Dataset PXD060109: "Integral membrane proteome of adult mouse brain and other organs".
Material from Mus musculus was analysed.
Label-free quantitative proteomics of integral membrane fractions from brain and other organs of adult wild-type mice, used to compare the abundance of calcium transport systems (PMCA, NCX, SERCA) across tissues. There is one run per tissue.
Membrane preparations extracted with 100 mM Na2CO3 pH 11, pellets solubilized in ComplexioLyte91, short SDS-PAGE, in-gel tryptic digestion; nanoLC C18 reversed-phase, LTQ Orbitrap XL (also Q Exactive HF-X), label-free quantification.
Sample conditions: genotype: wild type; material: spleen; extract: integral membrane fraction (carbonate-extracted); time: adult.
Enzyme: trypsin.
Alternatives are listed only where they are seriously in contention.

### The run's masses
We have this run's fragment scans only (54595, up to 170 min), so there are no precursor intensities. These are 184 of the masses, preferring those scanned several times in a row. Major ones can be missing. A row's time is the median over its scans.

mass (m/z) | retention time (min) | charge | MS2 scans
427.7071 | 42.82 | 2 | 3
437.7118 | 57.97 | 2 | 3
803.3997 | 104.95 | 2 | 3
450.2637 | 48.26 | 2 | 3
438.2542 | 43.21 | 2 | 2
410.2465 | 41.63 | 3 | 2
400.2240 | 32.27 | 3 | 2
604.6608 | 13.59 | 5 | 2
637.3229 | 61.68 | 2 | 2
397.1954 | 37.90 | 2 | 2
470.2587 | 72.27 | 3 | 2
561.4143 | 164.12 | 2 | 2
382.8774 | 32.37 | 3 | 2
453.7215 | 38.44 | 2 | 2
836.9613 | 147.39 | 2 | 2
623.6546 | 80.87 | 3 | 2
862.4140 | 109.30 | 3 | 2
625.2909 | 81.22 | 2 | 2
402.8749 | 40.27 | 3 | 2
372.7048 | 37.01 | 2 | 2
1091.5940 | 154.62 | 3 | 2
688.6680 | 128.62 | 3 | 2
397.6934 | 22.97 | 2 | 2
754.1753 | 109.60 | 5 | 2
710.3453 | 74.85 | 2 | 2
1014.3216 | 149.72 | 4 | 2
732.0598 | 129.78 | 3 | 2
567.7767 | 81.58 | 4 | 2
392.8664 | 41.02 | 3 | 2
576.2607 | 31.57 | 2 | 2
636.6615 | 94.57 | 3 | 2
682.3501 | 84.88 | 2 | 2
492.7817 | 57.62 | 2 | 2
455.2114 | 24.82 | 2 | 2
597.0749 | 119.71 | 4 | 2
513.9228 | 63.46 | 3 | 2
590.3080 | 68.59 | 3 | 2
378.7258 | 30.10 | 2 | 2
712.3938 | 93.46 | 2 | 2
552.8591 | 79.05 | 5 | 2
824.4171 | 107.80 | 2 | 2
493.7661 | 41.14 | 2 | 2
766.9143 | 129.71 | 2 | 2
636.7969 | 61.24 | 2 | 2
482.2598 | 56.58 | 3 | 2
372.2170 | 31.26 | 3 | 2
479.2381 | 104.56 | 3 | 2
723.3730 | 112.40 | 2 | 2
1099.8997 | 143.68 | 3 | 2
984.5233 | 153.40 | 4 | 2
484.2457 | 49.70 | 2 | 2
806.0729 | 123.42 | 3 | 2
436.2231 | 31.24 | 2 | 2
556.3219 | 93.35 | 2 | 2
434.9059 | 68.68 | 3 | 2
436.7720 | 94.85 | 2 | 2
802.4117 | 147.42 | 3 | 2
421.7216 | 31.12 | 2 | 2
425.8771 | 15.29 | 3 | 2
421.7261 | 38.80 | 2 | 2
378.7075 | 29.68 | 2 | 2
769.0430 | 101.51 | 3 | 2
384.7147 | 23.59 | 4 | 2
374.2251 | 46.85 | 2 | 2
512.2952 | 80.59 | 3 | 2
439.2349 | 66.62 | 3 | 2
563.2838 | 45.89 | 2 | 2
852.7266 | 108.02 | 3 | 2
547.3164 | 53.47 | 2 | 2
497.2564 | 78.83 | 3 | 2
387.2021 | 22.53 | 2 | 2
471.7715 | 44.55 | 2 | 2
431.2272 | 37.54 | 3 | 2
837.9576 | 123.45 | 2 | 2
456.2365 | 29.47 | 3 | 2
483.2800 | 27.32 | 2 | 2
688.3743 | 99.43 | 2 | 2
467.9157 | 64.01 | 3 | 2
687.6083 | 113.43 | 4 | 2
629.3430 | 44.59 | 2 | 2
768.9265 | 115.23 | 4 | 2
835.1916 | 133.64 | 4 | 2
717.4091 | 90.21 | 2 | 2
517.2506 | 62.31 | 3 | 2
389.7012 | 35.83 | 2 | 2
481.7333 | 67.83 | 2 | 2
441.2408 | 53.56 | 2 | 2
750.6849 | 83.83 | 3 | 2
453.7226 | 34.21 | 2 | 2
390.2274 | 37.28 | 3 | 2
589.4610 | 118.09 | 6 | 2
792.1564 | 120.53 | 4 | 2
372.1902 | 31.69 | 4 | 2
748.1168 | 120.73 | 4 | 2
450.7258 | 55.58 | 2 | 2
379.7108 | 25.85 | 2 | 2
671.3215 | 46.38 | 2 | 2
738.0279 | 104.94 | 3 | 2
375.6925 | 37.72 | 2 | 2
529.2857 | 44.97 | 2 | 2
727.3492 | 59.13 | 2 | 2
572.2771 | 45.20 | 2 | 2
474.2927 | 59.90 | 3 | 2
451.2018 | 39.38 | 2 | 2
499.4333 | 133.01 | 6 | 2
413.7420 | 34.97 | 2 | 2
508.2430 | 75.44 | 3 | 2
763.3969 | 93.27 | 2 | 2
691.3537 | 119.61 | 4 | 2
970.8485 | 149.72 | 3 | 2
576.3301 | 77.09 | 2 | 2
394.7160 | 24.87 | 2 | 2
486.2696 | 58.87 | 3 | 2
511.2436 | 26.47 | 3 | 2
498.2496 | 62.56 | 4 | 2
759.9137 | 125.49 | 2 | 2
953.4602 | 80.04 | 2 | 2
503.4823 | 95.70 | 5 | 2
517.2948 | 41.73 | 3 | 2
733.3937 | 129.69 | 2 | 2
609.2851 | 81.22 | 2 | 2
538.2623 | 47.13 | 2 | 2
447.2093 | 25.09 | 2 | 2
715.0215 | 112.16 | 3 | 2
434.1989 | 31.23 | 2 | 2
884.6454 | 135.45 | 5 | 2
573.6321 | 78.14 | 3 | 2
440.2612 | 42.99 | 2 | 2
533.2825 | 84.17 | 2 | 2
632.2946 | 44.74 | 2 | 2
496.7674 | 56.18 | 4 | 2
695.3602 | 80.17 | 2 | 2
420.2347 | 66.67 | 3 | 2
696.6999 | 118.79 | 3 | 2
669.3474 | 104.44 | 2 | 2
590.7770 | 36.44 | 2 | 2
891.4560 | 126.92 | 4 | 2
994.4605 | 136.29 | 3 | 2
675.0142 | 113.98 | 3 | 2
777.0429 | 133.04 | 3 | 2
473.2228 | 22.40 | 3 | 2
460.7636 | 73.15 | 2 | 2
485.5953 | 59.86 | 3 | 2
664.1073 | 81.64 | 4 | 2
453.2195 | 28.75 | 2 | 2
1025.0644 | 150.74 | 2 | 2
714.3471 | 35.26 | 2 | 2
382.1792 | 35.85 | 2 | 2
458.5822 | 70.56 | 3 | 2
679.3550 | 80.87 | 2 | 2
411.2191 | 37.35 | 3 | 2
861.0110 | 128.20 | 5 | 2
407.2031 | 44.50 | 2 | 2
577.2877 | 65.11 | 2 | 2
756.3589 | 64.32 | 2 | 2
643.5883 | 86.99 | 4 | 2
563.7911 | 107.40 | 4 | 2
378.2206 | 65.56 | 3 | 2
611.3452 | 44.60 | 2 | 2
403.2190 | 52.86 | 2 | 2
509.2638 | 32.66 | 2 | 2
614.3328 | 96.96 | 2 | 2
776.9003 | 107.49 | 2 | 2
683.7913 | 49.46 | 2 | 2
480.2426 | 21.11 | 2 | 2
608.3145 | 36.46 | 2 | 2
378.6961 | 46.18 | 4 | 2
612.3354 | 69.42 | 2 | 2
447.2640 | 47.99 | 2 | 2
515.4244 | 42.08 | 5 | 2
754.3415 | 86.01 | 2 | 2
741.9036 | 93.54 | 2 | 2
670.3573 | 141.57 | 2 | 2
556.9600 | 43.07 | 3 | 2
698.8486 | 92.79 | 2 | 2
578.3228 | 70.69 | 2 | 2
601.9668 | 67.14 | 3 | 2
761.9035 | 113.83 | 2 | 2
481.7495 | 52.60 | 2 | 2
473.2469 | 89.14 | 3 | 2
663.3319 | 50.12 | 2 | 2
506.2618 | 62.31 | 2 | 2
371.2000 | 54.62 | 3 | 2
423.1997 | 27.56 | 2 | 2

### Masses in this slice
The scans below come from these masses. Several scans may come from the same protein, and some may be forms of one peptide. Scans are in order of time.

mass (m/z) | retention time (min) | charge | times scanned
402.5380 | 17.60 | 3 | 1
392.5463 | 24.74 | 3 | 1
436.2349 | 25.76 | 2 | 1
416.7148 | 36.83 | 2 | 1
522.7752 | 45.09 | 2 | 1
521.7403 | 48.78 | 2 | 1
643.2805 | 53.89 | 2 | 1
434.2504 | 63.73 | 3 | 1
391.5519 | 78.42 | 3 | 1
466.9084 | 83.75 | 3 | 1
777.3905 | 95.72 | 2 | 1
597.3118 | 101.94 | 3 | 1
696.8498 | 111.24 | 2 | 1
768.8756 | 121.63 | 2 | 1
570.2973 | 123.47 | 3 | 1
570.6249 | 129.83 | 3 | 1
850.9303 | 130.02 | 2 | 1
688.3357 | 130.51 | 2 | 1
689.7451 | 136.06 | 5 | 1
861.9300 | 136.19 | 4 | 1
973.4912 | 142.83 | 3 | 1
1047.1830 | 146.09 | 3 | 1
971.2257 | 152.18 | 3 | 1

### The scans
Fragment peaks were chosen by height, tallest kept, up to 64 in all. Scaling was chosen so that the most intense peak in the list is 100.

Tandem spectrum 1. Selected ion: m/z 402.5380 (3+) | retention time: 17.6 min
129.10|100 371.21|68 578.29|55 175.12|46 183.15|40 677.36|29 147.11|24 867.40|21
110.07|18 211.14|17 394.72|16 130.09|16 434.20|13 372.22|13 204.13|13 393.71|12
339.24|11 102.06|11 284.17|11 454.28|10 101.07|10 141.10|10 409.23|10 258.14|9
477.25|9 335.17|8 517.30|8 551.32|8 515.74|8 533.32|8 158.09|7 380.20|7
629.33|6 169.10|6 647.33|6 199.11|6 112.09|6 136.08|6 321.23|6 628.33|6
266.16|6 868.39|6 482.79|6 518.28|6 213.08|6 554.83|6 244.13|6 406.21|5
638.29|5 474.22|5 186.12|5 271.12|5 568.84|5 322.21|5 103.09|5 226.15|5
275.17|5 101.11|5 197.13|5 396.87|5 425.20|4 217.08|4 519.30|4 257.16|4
ID: KSEESQEIQK
Assignment confidence: 90%
Source protein: Rho-associated protein kinase 2 (Rock2, P70336)
Peaks accounted for: {"101.07": "immonium Q", "101.11": "a1", "102.06": "immonium E", "129.10": "y1-18", "130.09": "y1-17", "147.11": "y1", "199.11": "b2-17", "257.16": "y2-18", "258.14": "y2-17", "275.17": "y2", "474.22": "b4", "517.30": "y4", "628.33": "y5-17"}

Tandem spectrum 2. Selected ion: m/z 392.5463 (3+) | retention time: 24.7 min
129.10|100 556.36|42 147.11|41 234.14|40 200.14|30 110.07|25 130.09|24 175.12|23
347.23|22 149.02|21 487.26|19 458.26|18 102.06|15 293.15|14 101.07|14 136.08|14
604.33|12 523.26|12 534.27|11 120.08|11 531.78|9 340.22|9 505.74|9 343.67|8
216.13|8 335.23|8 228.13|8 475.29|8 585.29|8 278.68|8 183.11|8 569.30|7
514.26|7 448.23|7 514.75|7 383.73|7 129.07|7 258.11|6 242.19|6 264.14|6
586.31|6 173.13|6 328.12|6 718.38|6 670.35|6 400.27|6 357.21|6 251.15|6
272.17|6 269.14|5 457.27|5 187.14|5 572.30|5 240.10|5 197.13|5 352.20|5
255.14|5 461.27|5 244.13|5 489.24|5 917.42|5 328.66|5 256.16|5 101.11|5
ID: LKDSQEQLSK
Assignment confidence: 99%
Source protein: Rho-associated protein kinase 2 (Rock2, P70336)
Peaks accounted for: {"101.07": "immonium Q", "101.11": "immonium K", "102.06": "immonium E", "129.10": "y1-18", "130.09": "y1-17", "147.11": "y1", "216.13": "y2-18", "234.14": "y2", "242.19": "b2", "347.23": "y3", "357.21": "b3", "457.27": "y4-18", "458.26": "y4-17", "475.29": "y4", "523.26": "y9-17^2", "531.78": "y9^2", "572.30": "b5", "586.31": "y5-18", "604.33": "y5", "917.42": "y8-17"}

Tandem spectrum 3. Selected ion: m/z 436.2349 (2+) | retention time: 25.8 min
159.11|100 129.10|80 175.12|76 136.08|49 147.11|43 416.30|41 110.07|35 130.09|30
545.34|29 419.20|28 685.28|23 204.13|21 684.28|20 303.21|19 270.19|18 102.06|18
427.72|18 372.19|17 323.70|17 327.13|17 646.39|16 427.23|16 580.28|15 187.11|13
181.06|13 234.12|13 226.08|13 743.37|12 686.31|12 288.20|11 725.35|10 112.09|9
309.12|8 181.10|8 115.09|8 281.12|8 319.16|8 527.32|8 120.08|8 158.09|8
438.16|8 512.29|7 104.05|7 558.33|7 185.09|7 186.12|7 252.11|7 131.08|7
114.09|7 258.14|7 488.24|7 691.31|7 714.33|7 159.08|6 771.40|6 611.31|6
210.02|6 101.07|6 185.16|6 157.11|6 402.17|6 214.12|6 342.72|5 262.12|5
ID: [Gln->pyro-Glu]-QNTELRK
Assignment confidence: 99%
Source protein: Rho-associated protein kinase 2 (Rock2, P70336)
Peaks accounted for: {"101.07": "immonium Q", "102.06": "immonium E", "112.09": "immonium R-17", "129.10": "y1-18", "130.09": "y1-17", "147.11": "y1", "226.08": "b2", "303.21": "y2", "309.12": "b3-18", "323.70": "y5^2", "327.13": "b3", "416.30": "y3", "427.23": "precursor-18^2", "427.72": "precursor-17^2", "438.16": "b4-18", "527.32": "y4-18", "545.34": "y4", "646.39": "y5", "725.35": "b6"}

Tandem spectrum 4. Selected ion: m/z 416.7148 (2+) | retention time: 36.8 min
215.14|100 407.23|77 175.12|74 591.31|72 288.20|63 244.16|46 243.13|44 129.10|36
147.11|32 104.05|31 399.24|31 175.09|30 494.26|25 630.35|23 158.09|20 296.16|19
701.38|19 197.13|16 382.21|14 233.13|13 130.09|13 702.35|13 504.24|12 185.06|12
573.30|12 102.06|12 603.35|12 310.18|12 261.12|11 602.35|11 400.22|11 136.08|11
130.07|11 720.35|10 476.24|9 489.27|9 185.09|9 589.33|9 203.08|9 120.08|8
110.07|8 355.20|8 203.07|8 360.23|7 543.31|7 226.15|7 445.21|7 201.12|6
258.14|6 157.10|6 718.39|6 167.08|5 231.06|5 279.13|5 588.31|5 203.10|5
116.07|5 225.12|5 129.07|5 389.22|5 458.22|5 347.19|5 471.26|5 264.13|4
ID: MASGLEPK
Assignment confidence: 99%
Source protein: Thromboxane-A synthase (Tbxas1, P36423)
Peaks accounted for: {"102.06": "immonium E", "104.05": "immonium M", "129.10": "y1-18", "130.09": "y1-17", "147.11": "y1", "175.09": "a2", "203.08": "b2", "226.15": "y2-18", "244.16": "y2", "355.20": "y3-18", "543.31": "y5", "630.35": "y6", "701.38": "y7"}

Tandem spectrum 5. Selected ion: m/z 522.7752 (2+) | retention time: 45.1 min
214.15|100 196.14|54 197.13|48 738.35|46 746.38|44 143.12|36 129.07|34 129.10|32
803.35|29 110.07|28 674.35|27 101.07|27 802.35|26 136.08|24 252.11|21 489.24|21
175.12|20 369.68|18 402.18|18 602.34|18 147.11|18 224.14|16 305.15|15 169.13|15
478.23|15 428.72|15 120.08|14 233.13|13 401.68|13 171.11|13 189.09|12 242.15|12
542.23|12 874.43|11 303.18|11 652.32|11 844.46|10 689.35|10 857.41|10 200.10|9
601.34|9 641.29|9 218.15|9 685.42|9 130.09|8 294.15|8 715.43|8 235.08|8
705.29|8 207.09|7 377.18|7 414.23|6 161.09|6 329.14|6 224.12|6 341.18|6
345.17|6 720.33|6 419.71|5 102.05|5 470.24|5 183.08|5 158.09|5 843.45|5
ID: GLQGSLGEQR
Assignment confidence: 99%
Source protein: Pre-mRNA-splicing factor CWC25 homolog (Cwc25, Q9DBF7)
Peaks accounted for: {"101.07": "immonium Q", "102.05": "immonium E", "143.12": "a2", "158.09": "y1-17", "171.11": "b2", "175.12": "y1", "303.18": "y2", "428.72": "y8-18^2", "489.24": "y4", "602.34": "y5", "689.35": "y6", "746.38": "y7", "857.41": "y8-17", "874.43": "y8"}

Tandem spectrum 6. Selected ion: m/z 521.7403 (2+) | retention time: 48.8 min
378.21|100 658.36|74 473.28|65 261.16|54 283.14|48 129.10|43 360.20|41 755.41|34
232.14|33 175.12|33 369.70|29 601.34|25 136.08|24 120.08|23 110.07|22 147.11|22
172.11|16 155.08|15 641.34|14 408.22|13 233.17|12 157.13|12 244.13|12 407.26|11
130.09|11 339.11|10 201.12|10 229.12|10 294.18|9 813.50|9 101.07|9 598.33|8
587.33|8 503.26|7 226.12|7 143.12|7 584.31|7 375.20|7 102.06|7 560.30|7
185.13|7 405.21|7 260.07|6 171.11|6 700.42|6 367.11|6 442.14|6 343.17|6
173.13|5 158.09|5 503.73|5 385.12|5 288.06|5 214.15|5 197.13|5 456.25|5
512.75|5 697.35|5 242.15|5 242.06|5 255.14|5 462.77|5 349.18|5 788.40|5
ID: C[Pyro-carbamidomethyl]GSPGQLQGR
Assignment confidence: 70%
Source protein: Toll-like receptor 9 (Tlr9, Q9EQU3), if the peptide is right
Peaks accounted for: {"101.07": "immonium Q", "155.08": "int(PG)", "158.09": "y1-17", "175.12": "y1", "214.15": "int(QL-28)", "232.14": "y2", "242.15": "int(QL)", "260.07": "a3", "283.14": "int(PGQ)", "288.06": "b3", "343.17": "y3-17", "360.20": "y3", "367.11": "b4-18", "369.70": "y7-17^2", "378.21": "y7^2", "385.12": "b4", "442.14": "b5", "456.25": "y4-17", "473.28": "y4", "584.31": "y5-17", "601.34": "y5", "641.34": "y6-17", "658.36": "y6", "755.41": "y7"}

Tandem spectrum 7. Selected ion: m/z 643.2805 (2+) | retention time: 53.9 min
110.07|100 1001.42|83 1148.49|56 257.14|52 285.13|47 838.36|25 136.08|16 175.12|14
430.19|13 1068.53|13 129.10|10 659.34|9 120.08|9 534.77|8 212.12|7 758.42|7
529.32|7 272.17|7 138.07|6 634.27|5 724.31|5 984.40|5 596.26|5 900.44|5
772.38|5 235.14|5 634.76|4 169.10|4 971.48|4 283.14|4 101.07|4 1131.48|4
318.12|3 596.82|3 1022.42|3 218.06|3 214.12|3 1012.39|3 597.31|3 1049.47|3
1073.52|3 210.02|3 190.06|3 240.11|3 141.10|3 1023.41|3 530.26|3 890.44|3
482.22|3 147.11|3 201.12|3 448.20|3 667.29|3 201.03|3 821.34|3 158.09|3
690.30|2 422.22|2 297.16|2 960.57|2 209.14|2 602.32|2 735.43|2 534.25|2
ID: HFYNQNFC[Carbamidomethyl]R
Assignment confidence: 99%
Source protein: Toll-like receptor 9 (Tlr9, Q9EQU3)
Peaks accounted for: {"101.07": "immonium Q", "110.07": "immonium H", "120.08": "immonium F", "136.08": "immonium Y", "158.09": "y1-17", "175.12": "y1", "257.14": "a2", "285.13": "b2", "318.12": "y2-17", "430.19": "b3-18", "448.20": "b3", "482.22": "y3", "596.26": "y4", "634.27": "precursor-18^2", "634.76": "precursor-17^2", "690.30": "b5", "724.31": "y5", "821.34": "y6-17", "838.36": "y6", "984.40": "y7-17", "1001.42": "y7", "1131.48": "y8-17", "1148.49": "y8"}

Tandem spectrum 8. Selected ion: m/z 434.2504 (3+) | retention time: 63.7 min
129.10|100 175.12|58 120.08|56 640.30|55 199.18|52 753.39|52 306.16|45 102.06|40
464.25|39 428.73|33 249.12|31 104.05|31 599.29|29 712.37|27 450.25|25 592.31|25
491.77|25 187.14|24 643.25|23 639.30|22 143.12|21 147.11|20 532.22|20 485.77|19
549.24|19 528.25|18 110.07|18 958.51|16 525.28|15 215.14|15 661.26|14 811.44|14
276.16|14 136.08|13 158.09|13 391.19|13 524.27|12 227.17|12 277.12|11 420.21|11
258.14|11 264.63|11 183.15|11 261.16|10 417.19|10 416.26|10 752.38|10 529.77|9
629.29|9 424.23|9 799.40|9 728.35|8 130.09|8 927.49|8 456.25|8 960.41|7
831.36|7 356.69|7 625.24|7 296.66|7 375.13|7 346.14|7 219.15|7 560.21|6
ID: KTLFVLAHTDR
Assignment confidence: 99%
Source protein: Toll-like receptor 9 (Tlr9, Q9EQU3)
Peaks accounted for: {"110.07": "immonium H", "120.08": "immonium F", "158.09": "y1-17", "175.12": "y1", "264.63": "y4^2", "356.69": "y6^2", "391.19": "y3", "528.25": "y4", "599.29": "y5", "712.37": "y6", "811.44": "y7", "958.51": "y8"}

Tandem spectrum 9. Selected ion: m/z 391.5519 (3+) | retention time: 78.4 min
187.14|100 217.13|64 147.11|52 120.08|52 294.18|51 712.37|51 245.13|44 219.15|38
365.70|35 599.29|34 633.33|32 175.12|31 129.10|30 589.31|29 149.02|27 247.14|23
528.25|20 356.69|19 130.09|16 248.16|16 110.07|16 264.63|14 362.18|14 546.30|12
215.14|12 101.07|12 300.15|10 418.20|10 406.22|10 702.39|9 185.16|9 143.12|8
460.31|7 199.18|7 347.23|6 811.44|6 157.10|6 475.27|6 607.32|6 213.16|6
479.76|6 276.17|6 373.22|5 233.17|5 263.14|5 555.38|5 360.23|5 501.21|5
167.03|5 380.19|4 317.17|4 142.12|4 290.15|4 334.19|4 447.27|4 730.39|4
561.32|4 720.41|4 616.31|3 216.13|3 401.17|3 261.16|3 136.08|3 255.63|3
Compared with scan 8, this peptide measures about 128.10 Da lighter. The peaks in common include that scan's y1, y4, y4^2, y5, y6, y6^2 and y7.
ID: TLFVLAHTDR
Assignment confidence: 99%
Source protein: Toll-like receptor 9 (Tlr9, Q9EQU3)
Peaks accounted for: {"110.07": "immonium H", "120.08": "immonium F", "175.12": "y1", "187.14": "a2", "215.14": "b2", "255.63": "y4-18^2", "264.63": "y4^2", "290.15": "y2", "300.15": "y5^2", "356.69": "y6^2", "360.23": "int(LFV)", "406.22": "y7^2", "479.76": "y8^2", "528.25": "y4", "599.29": "y5", "712.37": "y6", "811.44": "y7"}
Probable second peptide in the scan: ELHINLIPSKQDR, 4+, precursor 391.47. Ions: b3 380.19, y3 418.20, y4 546.30, b5 607.32, y5 633.33

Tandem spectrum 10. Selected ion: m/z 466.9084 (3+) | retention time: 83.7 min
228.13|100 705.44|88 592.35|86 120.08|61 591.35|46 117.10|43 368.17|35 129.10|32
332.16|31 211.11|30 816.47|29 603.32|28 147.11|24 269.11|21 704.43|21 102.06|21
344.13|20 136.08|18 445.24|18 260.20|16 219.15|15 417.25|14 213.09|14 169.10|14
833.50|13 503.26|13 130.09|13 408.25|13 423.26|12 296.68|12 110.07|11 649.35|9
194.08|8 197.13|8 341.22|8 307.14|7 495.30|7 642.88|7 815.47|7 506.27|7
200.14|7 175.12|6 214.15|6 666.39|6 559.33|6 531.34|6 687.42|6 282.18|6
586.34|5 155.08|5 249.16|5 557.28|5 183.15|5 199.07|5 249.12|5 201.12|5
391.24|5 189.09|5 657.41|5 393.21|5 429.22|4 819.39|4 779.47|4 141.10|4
ID: MHVVISEPDMIK
Assignment confidence: 99%
Source protein: Thromboxane-A synthase (Tbxas1, P36423)
Peaks accounted for: {"102.06": "immonium E", "110.07": "immonium H", "129.10": "y1-18", "130.09": "y1-17", "147.11": "y1", "260.20": "y2", "269.11": "b2", "368.17": "b3", "391.24": "y3", "506.27": "y4", "603.32": "y5", "649.35": "b6-18", "819.39": "y7"}
Probable second peptide in the scan: VQLPAYLK, 2+, precursor 466.28. Ions: b2 228.13, b3 341.22, y3 423.26, y5 591.35, y6 704.43

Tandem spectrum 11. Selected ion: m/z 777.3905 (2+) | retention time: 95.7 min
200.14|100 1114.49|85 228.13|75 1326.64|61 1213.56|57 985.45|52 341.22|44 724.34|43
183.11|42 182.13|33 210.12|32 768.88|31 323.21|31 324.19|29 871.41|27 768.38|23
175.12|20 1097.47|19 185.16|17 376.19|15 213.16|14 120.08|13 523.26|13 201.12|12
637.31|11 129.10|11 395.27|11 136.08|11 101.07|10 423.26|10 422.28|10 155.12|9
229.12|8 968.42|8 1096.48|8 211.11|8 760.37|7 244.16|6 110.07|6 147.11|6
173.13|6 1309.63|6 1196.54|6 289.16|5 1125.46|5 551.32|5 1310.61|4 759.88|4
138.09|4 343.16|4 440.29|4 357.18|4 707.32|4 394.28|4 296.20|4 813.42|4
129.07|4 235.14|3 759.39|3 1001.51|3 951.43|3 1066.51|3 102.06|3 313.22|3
ID: QVLVENFSNFSNR
Assignment confidence: 99%
Source protein: Thromboxane-A synthase (Tbxas1, P36423)
Peaks accounted for: {"101.07": "a1", "102.06": "immonium E", "120.08": "immonium F", "175.12": "y1", "185.16": "int(VL-28)", "200.14": "a2", "201.12": "int(VE-28)", "210.12": "b2-18", "211.11": "b2-17", "213.16": "int(VL)", "228.13": "b2", "229.12": "int(VE)", "289.16": "y2", "313.22": "a3", "323.21": "b3-18", "324.19": "b3-17", "341.22": "b3", "343.16": "int(VEN)", "376.19": "y3", "422.28": "b4-18", "423.26": "b4-17", "440.29": "b4", "523.26": "y4", "551.32": "b5-18", "637.31": "y5", "724.34": "y6", "768.38": "precursor-18^2", "768.88": "precursor-18^2+i", "813.42": "b7-17", "871.41": "y7", "968.42": "y8-17", "985.45": "y8", "1096.48": "y9-18", "1097.47": "y9-17", "1114.49": "y9", "1196.54": "y10-17", "1213.56": "y10", "1309.63": "y11-17", "1326.64": "y11"}

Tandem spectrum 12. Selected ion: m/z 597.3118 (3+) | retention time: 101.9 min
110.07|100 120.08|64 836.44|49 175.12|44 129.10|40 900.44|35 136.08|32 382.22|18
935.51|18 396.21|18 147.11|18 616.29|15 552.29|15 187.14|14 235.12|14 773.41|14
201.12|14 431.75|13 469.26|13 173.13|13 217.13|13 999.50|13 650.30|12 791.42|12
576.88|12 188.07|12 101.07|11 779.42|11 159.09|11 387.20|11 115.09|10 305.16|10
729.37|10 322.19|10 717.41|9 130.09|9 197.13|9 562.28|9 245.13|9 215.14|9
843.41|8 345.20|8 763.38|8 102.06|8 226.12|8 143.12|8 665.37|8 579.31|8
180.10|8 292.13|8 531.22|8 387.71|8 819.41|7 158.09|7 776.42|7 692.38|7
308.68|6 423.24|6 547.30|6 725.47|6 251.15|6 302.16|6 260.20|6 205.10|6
ID: HPKPSPFVGNLM[Oxidation]FFR
Assignment confidence: 99%
Source protein: Thromboxane-A synthase (Tbxas1, P36423)
Peaks accounted for: {"110.07": "immonium H", "120.08": "immonium F", "158.09": "y1-17", "175.12": "y1", "217.13": "int(PF-28)", "235.12": "b2", "245.13": "int(PF)", "305.16": "y2-17", "322.19": "y2", "345.20": "b3-18", "387.20": "b7-18^2", "396.21": "b7^2", "469.26": "y3", "547.30": "b5", "552.29": "y4-64", "579.31": "b11-17^2", "616.29": "y4", "729.37": "y5", "773.41": "b7-18", "779.42": "y6-64", "791.42": "b7", "836.44": "y7-64", "843.41": "y6", "900.44": "y7", "935.51": "y8-64", "999.50": "y8"}

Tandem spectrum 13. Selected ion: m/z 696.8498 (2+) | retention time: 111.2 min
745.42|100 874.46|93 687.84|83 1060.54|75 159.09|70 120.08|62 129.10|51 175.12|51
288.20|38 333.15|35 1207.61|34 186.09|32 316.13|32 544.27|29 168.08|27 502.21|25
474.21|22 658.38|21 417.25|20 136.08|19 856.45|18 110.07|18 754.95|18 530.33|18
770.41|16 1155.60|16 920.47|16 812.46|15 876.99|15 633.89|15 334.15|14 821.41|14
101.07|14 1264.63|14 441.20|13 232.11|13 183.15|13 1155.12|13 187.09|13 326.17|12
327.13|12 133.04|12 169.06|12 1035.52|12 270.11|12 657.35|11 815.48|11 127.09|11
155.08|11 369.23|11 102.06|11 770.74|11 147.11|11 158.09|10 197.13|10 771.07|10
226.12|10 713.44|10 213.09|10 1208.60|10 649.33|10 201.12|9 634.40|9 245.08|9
ID: QGFWESQLELR
Assignment confidence: 99%
Source protein: Thromboxane-A synthase (Tbxas1, P36423)
Peaks accounted for: {"101.07": "a1", "102.06": "immonium E", "120.08": "immonium F", "158.09": "a2", "159.09": "immonium W", "168.08": "b2-18", "169.06": "b2-17", "175.12": "y1", "186.09": "b2", "288.20": "y2", "316.13": "b3-17", "333.15": "b3", "334.15": "int(FW)", "417.25": "y3", "502.21": "b4-17", "530.33": "y4", "658.38": "y5", "687.84": "precursor-18^2", "745.42": "y6", "856.45": "y7-18", "874.46": "y7", "1060.54": "y8", "1207.61": "y9", "1264.63": "y10"}

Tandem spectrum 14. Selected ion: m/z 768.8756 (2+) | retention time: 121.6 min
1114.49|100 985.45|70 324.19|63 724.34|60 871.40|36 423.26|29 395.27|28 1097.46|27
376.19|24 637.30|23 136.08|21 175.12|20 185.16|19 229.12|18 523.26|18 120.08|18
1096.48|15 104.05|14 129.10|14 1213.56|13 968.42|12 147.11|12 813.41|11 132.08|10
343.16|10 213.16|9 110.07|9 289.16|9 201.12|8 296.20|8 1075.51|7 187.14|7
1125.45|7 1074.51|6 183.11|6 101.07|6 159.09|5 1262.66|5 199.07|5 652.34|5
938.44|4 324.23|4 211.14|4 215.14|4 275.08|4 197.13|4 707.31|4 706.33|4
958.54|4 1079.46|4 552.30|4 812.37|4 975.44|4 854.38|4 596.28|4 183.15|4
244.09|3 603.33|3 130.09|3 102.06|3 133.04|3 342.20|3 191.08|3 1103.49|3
Compared with scan 11, this peptide measures about 17.03 Da lighter. Recurring here: that scan's y3, y4, y5, y6, y7, y8, y9 and y10. Shifted by that mass: scan 11's b3 to 324.19, b4 to 423.26.
ID: [Gln->pyro-Glu]-QVLVENFSNFSNR
Assignment confidence: 99%
Source protein: Thromboxane-A synthase (Tbxas1, P36423)
Peaks accounted for: {"101.07": "immonium Q", "102.06": "immonium E", "120.08": "immonium F", "175.12": "y1", "183.11": "a2", "185.16": "int(VL-28)", "201.12": "int(VE-28)", "213.16": "int(VL)", "229.12": "int(VE)", "244.09": "int(EN)", "289.16": "y2", "296.20": "a3", "324.19": "b3", "342.20": "int(LVE)", "343.16": "int(VEN)", "376.19": "y3", "395.27": "a4", "423.26": "b4", "523.26": "y4", "552.30": "b5", "637.30": "y5", "706.33": "y6-18", "707.31": "y6-17", "724.34": "y6", "813.41": "b7", "854.38": "y7-17", "871.40": "y7", "968.42": "y8-17", "985.45": "y8", "1096.48": "y9-18", "1097.46": "y9-17", "1114.49": "y9", "1213.56": "y10"}

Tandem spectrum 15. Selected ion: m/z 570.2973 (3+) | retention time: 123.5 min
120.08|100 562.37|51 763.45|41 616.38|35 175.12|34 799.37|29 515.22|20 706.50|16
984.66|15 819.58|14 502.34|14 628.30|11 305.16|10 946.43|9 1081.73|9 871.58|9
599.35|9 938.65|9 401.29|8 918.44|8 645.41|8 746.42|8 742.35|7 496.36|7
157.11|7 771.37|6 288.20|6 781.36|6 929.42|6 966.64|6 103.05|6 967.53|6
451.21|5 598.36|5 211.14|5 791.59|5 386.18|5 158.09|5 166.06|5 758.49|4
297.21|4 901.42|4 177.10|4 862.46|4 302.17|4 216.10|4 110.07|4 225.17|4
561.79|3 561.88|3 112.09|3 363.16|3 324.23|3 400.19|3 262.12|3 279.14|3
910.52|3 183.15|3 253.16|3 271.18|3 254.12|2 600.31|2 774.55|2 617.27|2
ID: NRDELNGFFNTLIR
Assignment confidence: 99%
Source protein: Thromboxane-A synthase (Tbxas1, P36423)
Peaks accounted for: {"112.09": "immonium R-17", "120.08": "immonium F", "157.11": "y1-18", "158.09": "y1-17", "175.12": "y1", "216.10": "int(NT)", "254.12": "b2-17", "262.12": "int(FN)", "271.18": "y2-17", "288.20": "y2", "363.16": "b6-17^2", "386.18": "b3", "400.19": "b7^2", "401.29": "y3", "502.34": "y4", "515.22": "b4", "598.36": "y5-18", "599.35": "y5-17", "600.31": "a5", "616.38": "y5", "628.30": "b5", "742.35": "b6", "746.42": "y6-17", "763.45": "y6", "771.37": "a7", "781.36": "b7-18", "799.37": "b7", "910.52": "y7", "929.42": "b8-17", "967.53": "y8"}
Probable second peptide in the scan: RLILPLIFR, 2+, precursor 570.88. Ions: b4 496.36, y5 645.41, b6 706.50, y6 758.49, b7 819.58, y7 871.58, b8 966.64, y8 984.66

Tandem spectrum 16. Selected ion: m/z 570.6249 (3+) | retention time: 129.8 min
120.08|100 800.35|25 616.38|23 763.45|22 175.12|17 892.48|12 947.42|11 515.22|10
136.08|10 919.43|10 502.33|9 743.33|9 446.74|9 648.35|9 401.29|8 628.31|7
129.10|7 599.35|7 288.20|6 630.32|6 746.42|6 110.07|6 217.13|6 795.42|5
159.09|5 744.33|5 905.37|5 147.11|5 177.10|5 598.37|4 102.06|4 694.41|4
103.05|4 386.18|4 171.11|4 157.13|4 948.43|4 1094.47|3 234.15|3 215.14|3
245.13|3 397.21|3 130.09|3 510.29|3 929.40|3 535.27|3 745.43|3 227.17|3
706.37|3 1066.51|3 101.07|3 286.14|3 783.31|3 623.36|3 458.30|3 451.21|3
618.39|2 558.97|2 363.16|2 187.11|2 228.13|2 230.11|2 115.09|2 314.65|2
Relative to scan 15, this peptide measures about 0.98 Da heavier. Shared peaks include that scan's b4, b5, y1, y2, y3, y4, y5 and y6. Shifted by that mass: that scan's b6 to 743.33, b7 to 800.35.
ID: NRDELN[Deamidated]GFFNTLIR
Assignment confidence: 99%
Source protein: Thromboxane-A synthase (Tbxas1, P36423)
Peaks accounted for: {"102.06": "immonium E", "120.08": "immonium F", "175.12": "y1", "215.14": "int(TL)", "286.14": "int(LN[Deamidated]G)", "288.20": "y2", "314.65": "b5^2", "363.16": "b6-18^2", "386.18": "b3", "401.29": "y3", "502.33": "y4", "515.22": "b4", "598.37": "y5-18", "599.35": "y5-17", "616.38": "y5", "628.31": "b5", "743.33": "b6", "745.43": "y6-18", "746.42": "y6-17", "763.45": "y6", "800.35": "b7", "919.43": "a8", "929.40": "b8-18", "947.42": "b8"}

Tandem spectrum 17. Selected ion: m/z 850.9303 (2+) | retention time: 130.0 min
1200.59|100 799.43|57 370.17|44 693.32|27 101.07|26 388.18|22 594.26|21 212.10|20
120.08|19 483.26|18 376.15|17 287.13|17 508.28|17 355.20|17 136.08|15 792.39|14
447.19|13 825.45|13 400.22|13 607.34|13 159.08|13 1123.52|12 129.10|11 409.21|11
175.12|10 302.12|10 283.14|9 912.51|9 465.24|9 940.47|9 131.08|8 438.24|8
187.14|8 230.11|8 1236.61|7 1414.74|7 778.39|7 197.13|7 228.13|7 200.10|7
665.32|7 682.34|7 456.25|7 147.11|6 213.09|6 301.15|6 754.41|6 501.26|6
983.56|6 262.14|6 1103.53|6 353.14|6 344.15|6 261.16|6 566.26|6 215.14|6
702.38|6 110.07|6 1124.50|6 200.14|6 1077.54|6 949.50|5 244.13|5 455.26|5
ID: SAQTLPYDAFVVFDK
Assignment confidence: 99%
Source protein: Toll-like receptor 9 (Tlr9, Q9EQU3)
Peaks accounted for: {"101.07": "immonium Q", "120.08": "immonium F", "129.10": "y1-18", "131.08": "a2", "136.08": "immonium Y", "147.11": "y1", "159.08": "b2", "187.14": "int(TL-28)", "197.13": "int(TL-18)", "200.10": "int(AQ)", "212.10": "int(QT-18)", "215.14": "int(TL)", "230.11": "int(QT)", "244.13": "y2-18", "262.14": "y2", "283.14": "int(AQT-18)", "287.13": "b3", "301.15": "int(AQT)", "370.17": "b4-18", "376.15": "int(PYD)", "388.18": "b4", "409.21": "y3", "447.19": "int(PYDA)", "483.26": "b5-18", "501.26": "b5", "508.28": "y4", "594.26": "int(PYDAF)", "607.34": "y5", "693.32": "int(PYDAFV)", "754.41": "y6", "825.45": "y7", "940.47": "y8", "1200.59": "y10", "1414.74": "y12"}

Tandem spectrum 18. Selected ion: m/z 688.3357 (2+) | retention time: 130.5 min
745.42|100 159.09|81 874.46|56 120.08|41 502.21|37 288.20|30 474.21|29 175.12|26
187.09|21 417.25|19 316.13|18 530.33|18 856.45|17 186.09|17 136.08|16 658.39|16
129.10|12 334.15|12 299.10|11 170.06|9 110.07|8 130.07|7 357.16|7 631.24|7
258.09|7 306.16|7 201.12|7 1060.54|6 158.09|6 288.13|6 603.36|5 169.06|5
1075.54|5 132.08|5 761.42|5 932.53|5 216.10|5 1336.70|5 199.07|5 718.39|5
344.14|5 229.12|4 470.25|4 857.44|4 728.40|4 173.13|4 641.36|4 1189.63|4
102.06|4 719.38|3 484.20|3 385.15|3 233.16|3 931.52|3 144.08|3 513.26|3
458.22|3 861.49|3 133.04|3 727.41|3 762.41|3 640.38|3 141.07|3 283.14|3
Against scan 13, this peptide measures about 17.03 Da lighter. Shared peaks include that scan's y1, y2, y3, y4, y5, y6, y7 and y8. Shifted by that mass: scan 13's b2 to 169.06, b3 to 316.13.
ID: [Gln->pyro-Glu]-QGFWESQLELR
Assignment confidence: 99%
Source protein: Thromboxane-A synthase (Tbxas1, P36423)
Peaks accounted for: {"102.06": "immonium E", "120.08": "immonium F", "141.07": "a2", "158.09": "y1-17", "159.09": "immonium W", "169.06": "b2", "175.12": "y1", "216.10": "int(SQ)", "288.13": "a3", "288.20": "y2", "299.10": "b3-17", "306.16": "int(FW-28)", "316.13": "b3", "334.15": "int(FW)", "417.25": "y3", "458.22": "int(ESQL)", "474.21": "a4", "484.20": "b4-18", "502.21": "b4", "530.33": "y4", "631.24": "b5", "640.38": "y5-18", "641.36": "y5-17", "658.39": "y5", "727.41": "y6-18", "728.40": "y6-17", "745.42": "y6", "856.45": "y7-18", "857.44": "y7-17", "874.46": "y7", "1060.54": "y8"}

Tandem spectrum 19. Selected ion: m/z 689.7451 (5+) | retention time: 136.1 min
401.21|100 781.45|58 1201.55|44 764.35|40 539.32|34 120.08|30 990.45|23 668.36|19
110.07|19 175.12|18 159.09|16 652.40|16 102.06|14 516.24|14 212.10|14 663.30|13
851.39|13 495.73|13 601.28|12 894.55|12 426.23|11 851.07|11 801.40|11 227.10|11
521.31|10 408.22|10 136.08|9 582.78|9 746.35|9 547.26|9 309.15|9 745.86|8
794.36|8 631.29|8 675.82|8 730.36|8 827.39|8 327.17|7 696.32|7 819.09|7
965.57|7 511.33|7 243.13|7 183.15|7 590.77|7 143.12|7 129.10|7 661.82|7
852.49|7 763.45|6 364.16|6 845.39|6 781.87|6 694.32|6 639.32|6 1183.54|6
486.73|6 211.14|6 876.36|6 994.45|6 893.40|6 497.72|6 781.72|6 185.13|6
ID: IPAGTVLEIAVGALHHDPEHWPNPETFDPER
Assignment confidence: 99%
Source protein: Thromboxane-A synthase (Tbxas1, P36423)
Peaks accounted for: {"102.06": "immonium E", "110.07": "immonium H", "120.08": "immonium F", "159.09": "immonium W", "175.12": "y1", "183.15": "a2", "185.13": "int(IA)", "211.14": "b2", "212.10": "int(PN)", "227.10": "int(PE)", "243.13": "int(LE)", "309.15": "int(PNP)", "327.17": "int(PAGT)", "364.16": "int(PEH)", "401.21": "y3", "426.23": "int(PAGTV)", "486.73": "y8-18^2", "495.73": "y8^2", "511.33": "a6", "516.24": "y4", "521.31": "b6-18", "539.32": "b6", "601.28": "y10^2", "652.40": "b7", "663.30": "y5", "694.32": "y11^2", "746.35": "y6-18", "763.45": "b8-18", "764.35": "y6", "781.45": "b8", "794.36": "y20^3", "819.09": "b23^3", "827.39": "y21^3", "851.07": "y22^3", "893.40": "y7", "965.57": "b10", "990.45": "y8", "1183.54": "y10-18", "1201.55": "y10"}

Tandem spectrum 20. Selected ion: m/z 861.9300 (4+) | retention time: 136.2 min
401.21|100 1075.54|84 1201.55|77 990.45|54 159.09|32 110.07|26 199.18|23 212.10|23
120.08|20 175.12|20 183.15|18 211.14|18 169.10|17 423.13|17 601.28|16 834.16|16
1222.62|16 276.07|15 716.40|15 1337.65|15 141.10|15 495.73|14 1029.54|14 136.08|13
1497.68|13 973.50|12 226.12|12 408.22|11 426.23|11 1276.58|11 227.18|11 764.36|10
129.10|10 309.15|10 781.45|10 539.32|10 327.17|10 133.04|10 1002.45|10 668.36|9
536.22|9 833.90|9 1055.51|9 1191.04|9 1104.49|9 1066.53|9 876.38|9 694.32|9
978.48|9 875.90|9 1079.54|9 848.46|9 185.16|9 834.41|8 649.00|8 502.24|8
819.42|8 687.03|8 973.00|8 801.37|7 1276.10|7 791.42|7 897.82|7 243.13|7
The same neutral mass as scan 19, at another charge and at about the same time. Recurring here: scan 19's y1, y3, y6, y8, y8^2, y10, y10^2 and y11^2.
ID: IPAGTVLEIAVGALHHDPEHWPNPETFDPER
Assignment confidence: 90%
Source protein: Thromboxane-A synthase (Tbxas1, P36423)
Peaks accounted for: {"110.07": "immonium H", "120.08": "immonium F", "141.10": "int(PA-28)", "159.09": "immonium W", "169.10": "int(PA)", "175.12": "y1", "183.15": "a2", "211.14": "b2", "212.10": "int(PN)", "226.12": "int(PAG)", "243.13": "int(LE)", "309.15": "int(PNP)", "327.17": "int(PAGT)", "401.21": "y3", "426.23": "int(PAGTV)", "495.73": "y8^2", "539.32": "b6", "601.28": "y10^2", "694.32": "y11^2", "764.36": "y6", "781.45": "b8", "875.90": "y14^2", "876.38": "y7-17", "990.45": "y8", "1029.54": "b20^2", "1104.49": "y9", "1191.04": "y20^2", "1201.55": "y10", "1276.10": "y22^2"}

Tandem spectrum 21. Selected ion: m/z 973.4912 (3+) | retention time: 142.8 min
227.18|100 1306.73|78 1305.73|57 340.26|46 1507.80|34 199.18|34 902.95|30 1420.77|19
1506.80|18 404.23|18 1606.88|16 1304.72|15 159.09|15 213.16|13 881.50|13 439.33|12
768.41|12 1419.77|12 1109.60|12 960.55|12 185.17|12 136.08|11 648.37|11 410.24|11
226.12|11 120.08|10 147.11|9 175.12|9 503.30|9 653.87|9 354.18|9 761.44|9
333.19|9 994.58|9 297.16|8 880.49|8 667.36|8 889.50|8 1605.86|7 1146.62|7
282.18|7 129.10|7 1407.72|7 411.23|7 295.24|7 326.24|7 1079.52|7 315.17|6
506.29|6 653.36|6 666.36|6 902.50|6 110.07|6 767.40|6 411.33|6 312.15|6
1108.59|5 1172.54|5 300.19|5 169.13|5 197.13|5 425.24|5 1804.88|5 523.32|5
ID: QSVLFWPQQPN[Deamidated]GQGGFWAQLSTALTR
Assignment confidence: 85%
Source protein: Toll-like receptor 9 (Tlr9, Q9EQU3)
Peaks accounted for: {"120.08": "immonium F", "159.09": "immonium W", "175.12": "y1", "282.18": "int(SVL-18)", "297.16": "b3-18", "300.19": "int(SVL)", "315.17": "b3", "354.18": "int(PQQ)", "410.24": "b4-18", "411.23": "b4-17", "648.37": "y6", "667.36": "y12-17^2", "761.44": "y7", "768.41": "y14^2", "889.50": "y8", "902.95": "y17^2", "960.55": "y9", "1079.52": "y20^2", "1146.62": "y10", "1407.72": "y13", "1804.88": "y17"}

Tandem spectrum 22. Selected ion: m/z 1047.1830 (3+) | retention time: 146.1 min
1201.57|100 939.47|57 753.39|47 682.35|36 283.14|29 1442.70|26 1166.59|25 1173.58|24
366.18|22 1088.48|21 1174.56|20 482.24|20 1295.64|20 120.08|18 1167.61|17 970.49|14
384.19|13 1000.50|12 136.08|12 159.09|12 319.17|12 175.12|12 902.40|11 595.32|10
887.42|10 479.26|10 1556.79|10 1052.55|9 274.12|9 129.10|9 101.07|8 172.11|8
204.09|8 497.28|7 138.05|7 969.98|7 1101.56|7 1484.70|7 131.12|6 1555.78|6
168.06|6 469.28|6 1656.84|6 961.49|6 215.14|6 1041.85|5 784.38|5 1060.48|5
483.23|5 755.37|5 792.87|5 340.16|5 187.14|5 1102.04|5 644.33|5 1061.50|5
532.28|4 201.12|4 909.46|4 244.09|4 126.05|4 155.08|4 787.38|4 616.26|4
ID: LC[Carbamidomethyl]LEDRDWLPGQTLFENLWASIYGSR
Assignment confidence: 99%
Source protein: Toll-like receptor 9 (Tlr9, Q9EQU3)
Peaks accounted for: {"101.07": "immonium Q", "120.08": "immonium F", "136.08": "immonium Y", "155.08": "int(PG)", "159.09": "immonium W", "175.12": "y1", "187.14": "int(TL-28)", "201.12": "int(SI)", "215.14": "int(TL)", "244.09": "int(EN)", "274.12": "b2", "283.14": "int(PGQ)", "319.17": "y3", "384.19": "int(PGQT)", "482.24": "y4", "595.32": "y5", "644.33": "int(PGQTLF)", "682.35": "y6", "753.39": "y7", "787.38": "b6", "792.87": "b13^2", "902.40": "b7", "939.47": "y8", "969.98": "y17^2", "970.49": "y17^2+i", "1052.55": "y9", "1060.48": "a8", "1088.48": "b8", "1166.59": "y10", "1201.57": "b9", "1295.64": "y11", "1442.70": "y12", "1555.78": "y13", "1556.79": "y13+i", "1656.84": "y14"}

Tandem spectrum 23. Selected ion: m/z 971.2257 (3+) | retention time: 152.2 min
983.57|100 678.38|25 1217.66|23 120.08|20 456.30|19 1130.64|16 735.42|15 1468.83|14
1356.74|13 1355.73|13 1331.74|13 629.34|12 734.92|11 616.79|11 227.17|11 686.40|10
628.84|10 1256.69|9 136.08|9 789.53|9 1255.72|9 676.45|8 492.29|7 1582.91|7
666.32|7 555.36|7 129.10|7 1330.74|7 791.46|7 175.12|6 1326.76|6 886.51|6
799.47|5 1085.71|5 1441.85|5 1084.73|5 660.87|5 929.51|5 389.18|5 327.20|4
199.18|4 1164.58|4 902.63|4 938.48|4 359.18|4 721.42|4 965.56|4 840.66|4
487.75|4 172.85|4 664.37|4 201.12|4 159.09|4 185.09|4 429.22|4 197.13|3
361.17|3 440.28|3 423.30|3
ID: ASTFC[Carbamidomethyl]IPRPLLVLILSFPSIMVPLAR
Assignment confidence: 98%
Source protein: Thromboxane-A synthase (Tbxas1, P36423)
Peaks accounted for: {"120.08": "immonium F", "175.12": "y1", "185.09": "int(PS)", "197.13": "int(VP)", "199.18": "int(LL-28)", "201.12": "int(LS)", "227.17": "int(LL)", "389.18": "b4-18", "429.22": "int(PSIM)", "456.30": "y4", "492.29": "y9^2", "555.36": "y5", "628.84": "b11^2", "629.34": "b11^2+i", "676.45": "int(PRPLLV)", "678.38": "b12^2", "686.40": "y6", "734.92": "b13^2", "735.42": "b13^2+i", "791.46": "b14^2", "799.47": "y7", "886.51": "y8", "965.56": "precursor-17^3", "983.57": "y9", "1130.64": "y10", "1217.66": "y11", "1256.69": "b11", "1326.76": "y23^2", "1330.74": "y12", "1355.73": "b12", "1356.74": "b12+i", "1468.83": "b13"}

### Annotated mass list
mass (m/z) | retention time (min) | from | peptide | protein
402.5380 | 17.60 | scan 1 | KSEESQEIQK | Rock2
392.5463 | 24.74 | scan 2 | LKDSQEQLSK | Rock2
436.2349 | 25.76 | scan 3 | [Gln->pyro-Glu]-QNTELRK | Rock2
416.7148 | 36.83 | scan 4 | MASGLEPK | Tbxas1
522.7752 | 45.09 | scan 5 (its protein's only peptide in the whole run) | GLQGSLGEQR | Cwc25 (rests on one peptide)
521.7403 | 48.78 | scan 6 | C[Pyro-carbamidomethyl]GSPGQLQGR (uncertain) | Tlr9, if the peptide is right
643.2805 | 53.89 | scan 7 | HFYNQNFC[Carbamidomethyl]R | Tlr9
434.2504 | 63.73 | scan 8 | KTLFVLAHTDR | Tlr9
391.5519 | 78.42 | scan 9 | TLFVLAHTDR | Tlr9
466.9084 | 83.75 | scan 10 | MHVVISEPDMIK | Tbxas1
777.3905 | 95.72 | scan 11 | QVLVENFSNFSNR | Tbxas1
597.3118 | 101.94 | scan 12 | HPKPSPFVGNLM[Oxidation]FFR | Tbxas1
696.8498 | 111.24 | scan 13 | QGFWESQLELR | Tbxas1
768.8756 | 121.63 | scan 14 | [Gln->pyro-Glu]-QVLVENFSNFSNR | Tbxas1
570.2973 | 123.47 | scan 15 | NRDELNGFFNTLIR | Tbxas1
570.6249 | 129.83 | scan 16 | NRDELN[Deamidated]GFFNTLIR | Tbxas1
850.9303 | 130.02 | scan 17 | SAQTLPYDAFVVFDK | Tlr9
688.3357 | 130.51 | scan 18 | [Gln->pyro-Glu]-QGFWESQLELR | Tbxas1
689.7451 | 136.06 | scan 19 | IPAGTVLEIAVGALHHDPEHWPNPETFDPER | Tbxas1
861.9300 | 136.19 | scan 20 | IPAGTVLEIAVGALHHDPEHWPNPETFDPER | Tbxas1
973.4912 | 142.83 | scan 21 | QSVLFWPQQPN[Deamidated]GQGGFWAQLSTALTR | Tlr9
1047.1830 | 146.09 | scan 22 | LC[Carbamidomethyl]LEDRDWLPGQTLFENLWASIYGSR | Tlr9
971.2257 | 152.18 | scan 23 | ASTFC[Carbamidomethyl]IPRPLLVLILSFPSIMVPLAR | Tbxas1

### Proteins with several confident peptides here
- Scans 1, 2 and 3: 3 peptides of Rho-associated protein kinase 2 (Rock2, P70336). These scans cover residues 438-447, 844-850 and 996-1005 of its 1388 residues.
- Scans 4, 10, 11, 12, 13, 14, 15, 16, 18, 19, 20 and 23: 8 peptides of Thromboxane-A synthase (Tbxas1, P36423). These scans cover residues 46-71, 86-118, 216-241, 247-260 and 425-455 of its 533 residues.
- Scans 7, 8, 9, 17, 21 and 22: 6 peptides of Toll-like receptor 9 (Tlr9, Q9EQU3). These scans cover residues 864-878, 906-942, 990-1015 and 1019-1027 of its 1032 residues. Scan 6 may belong here too.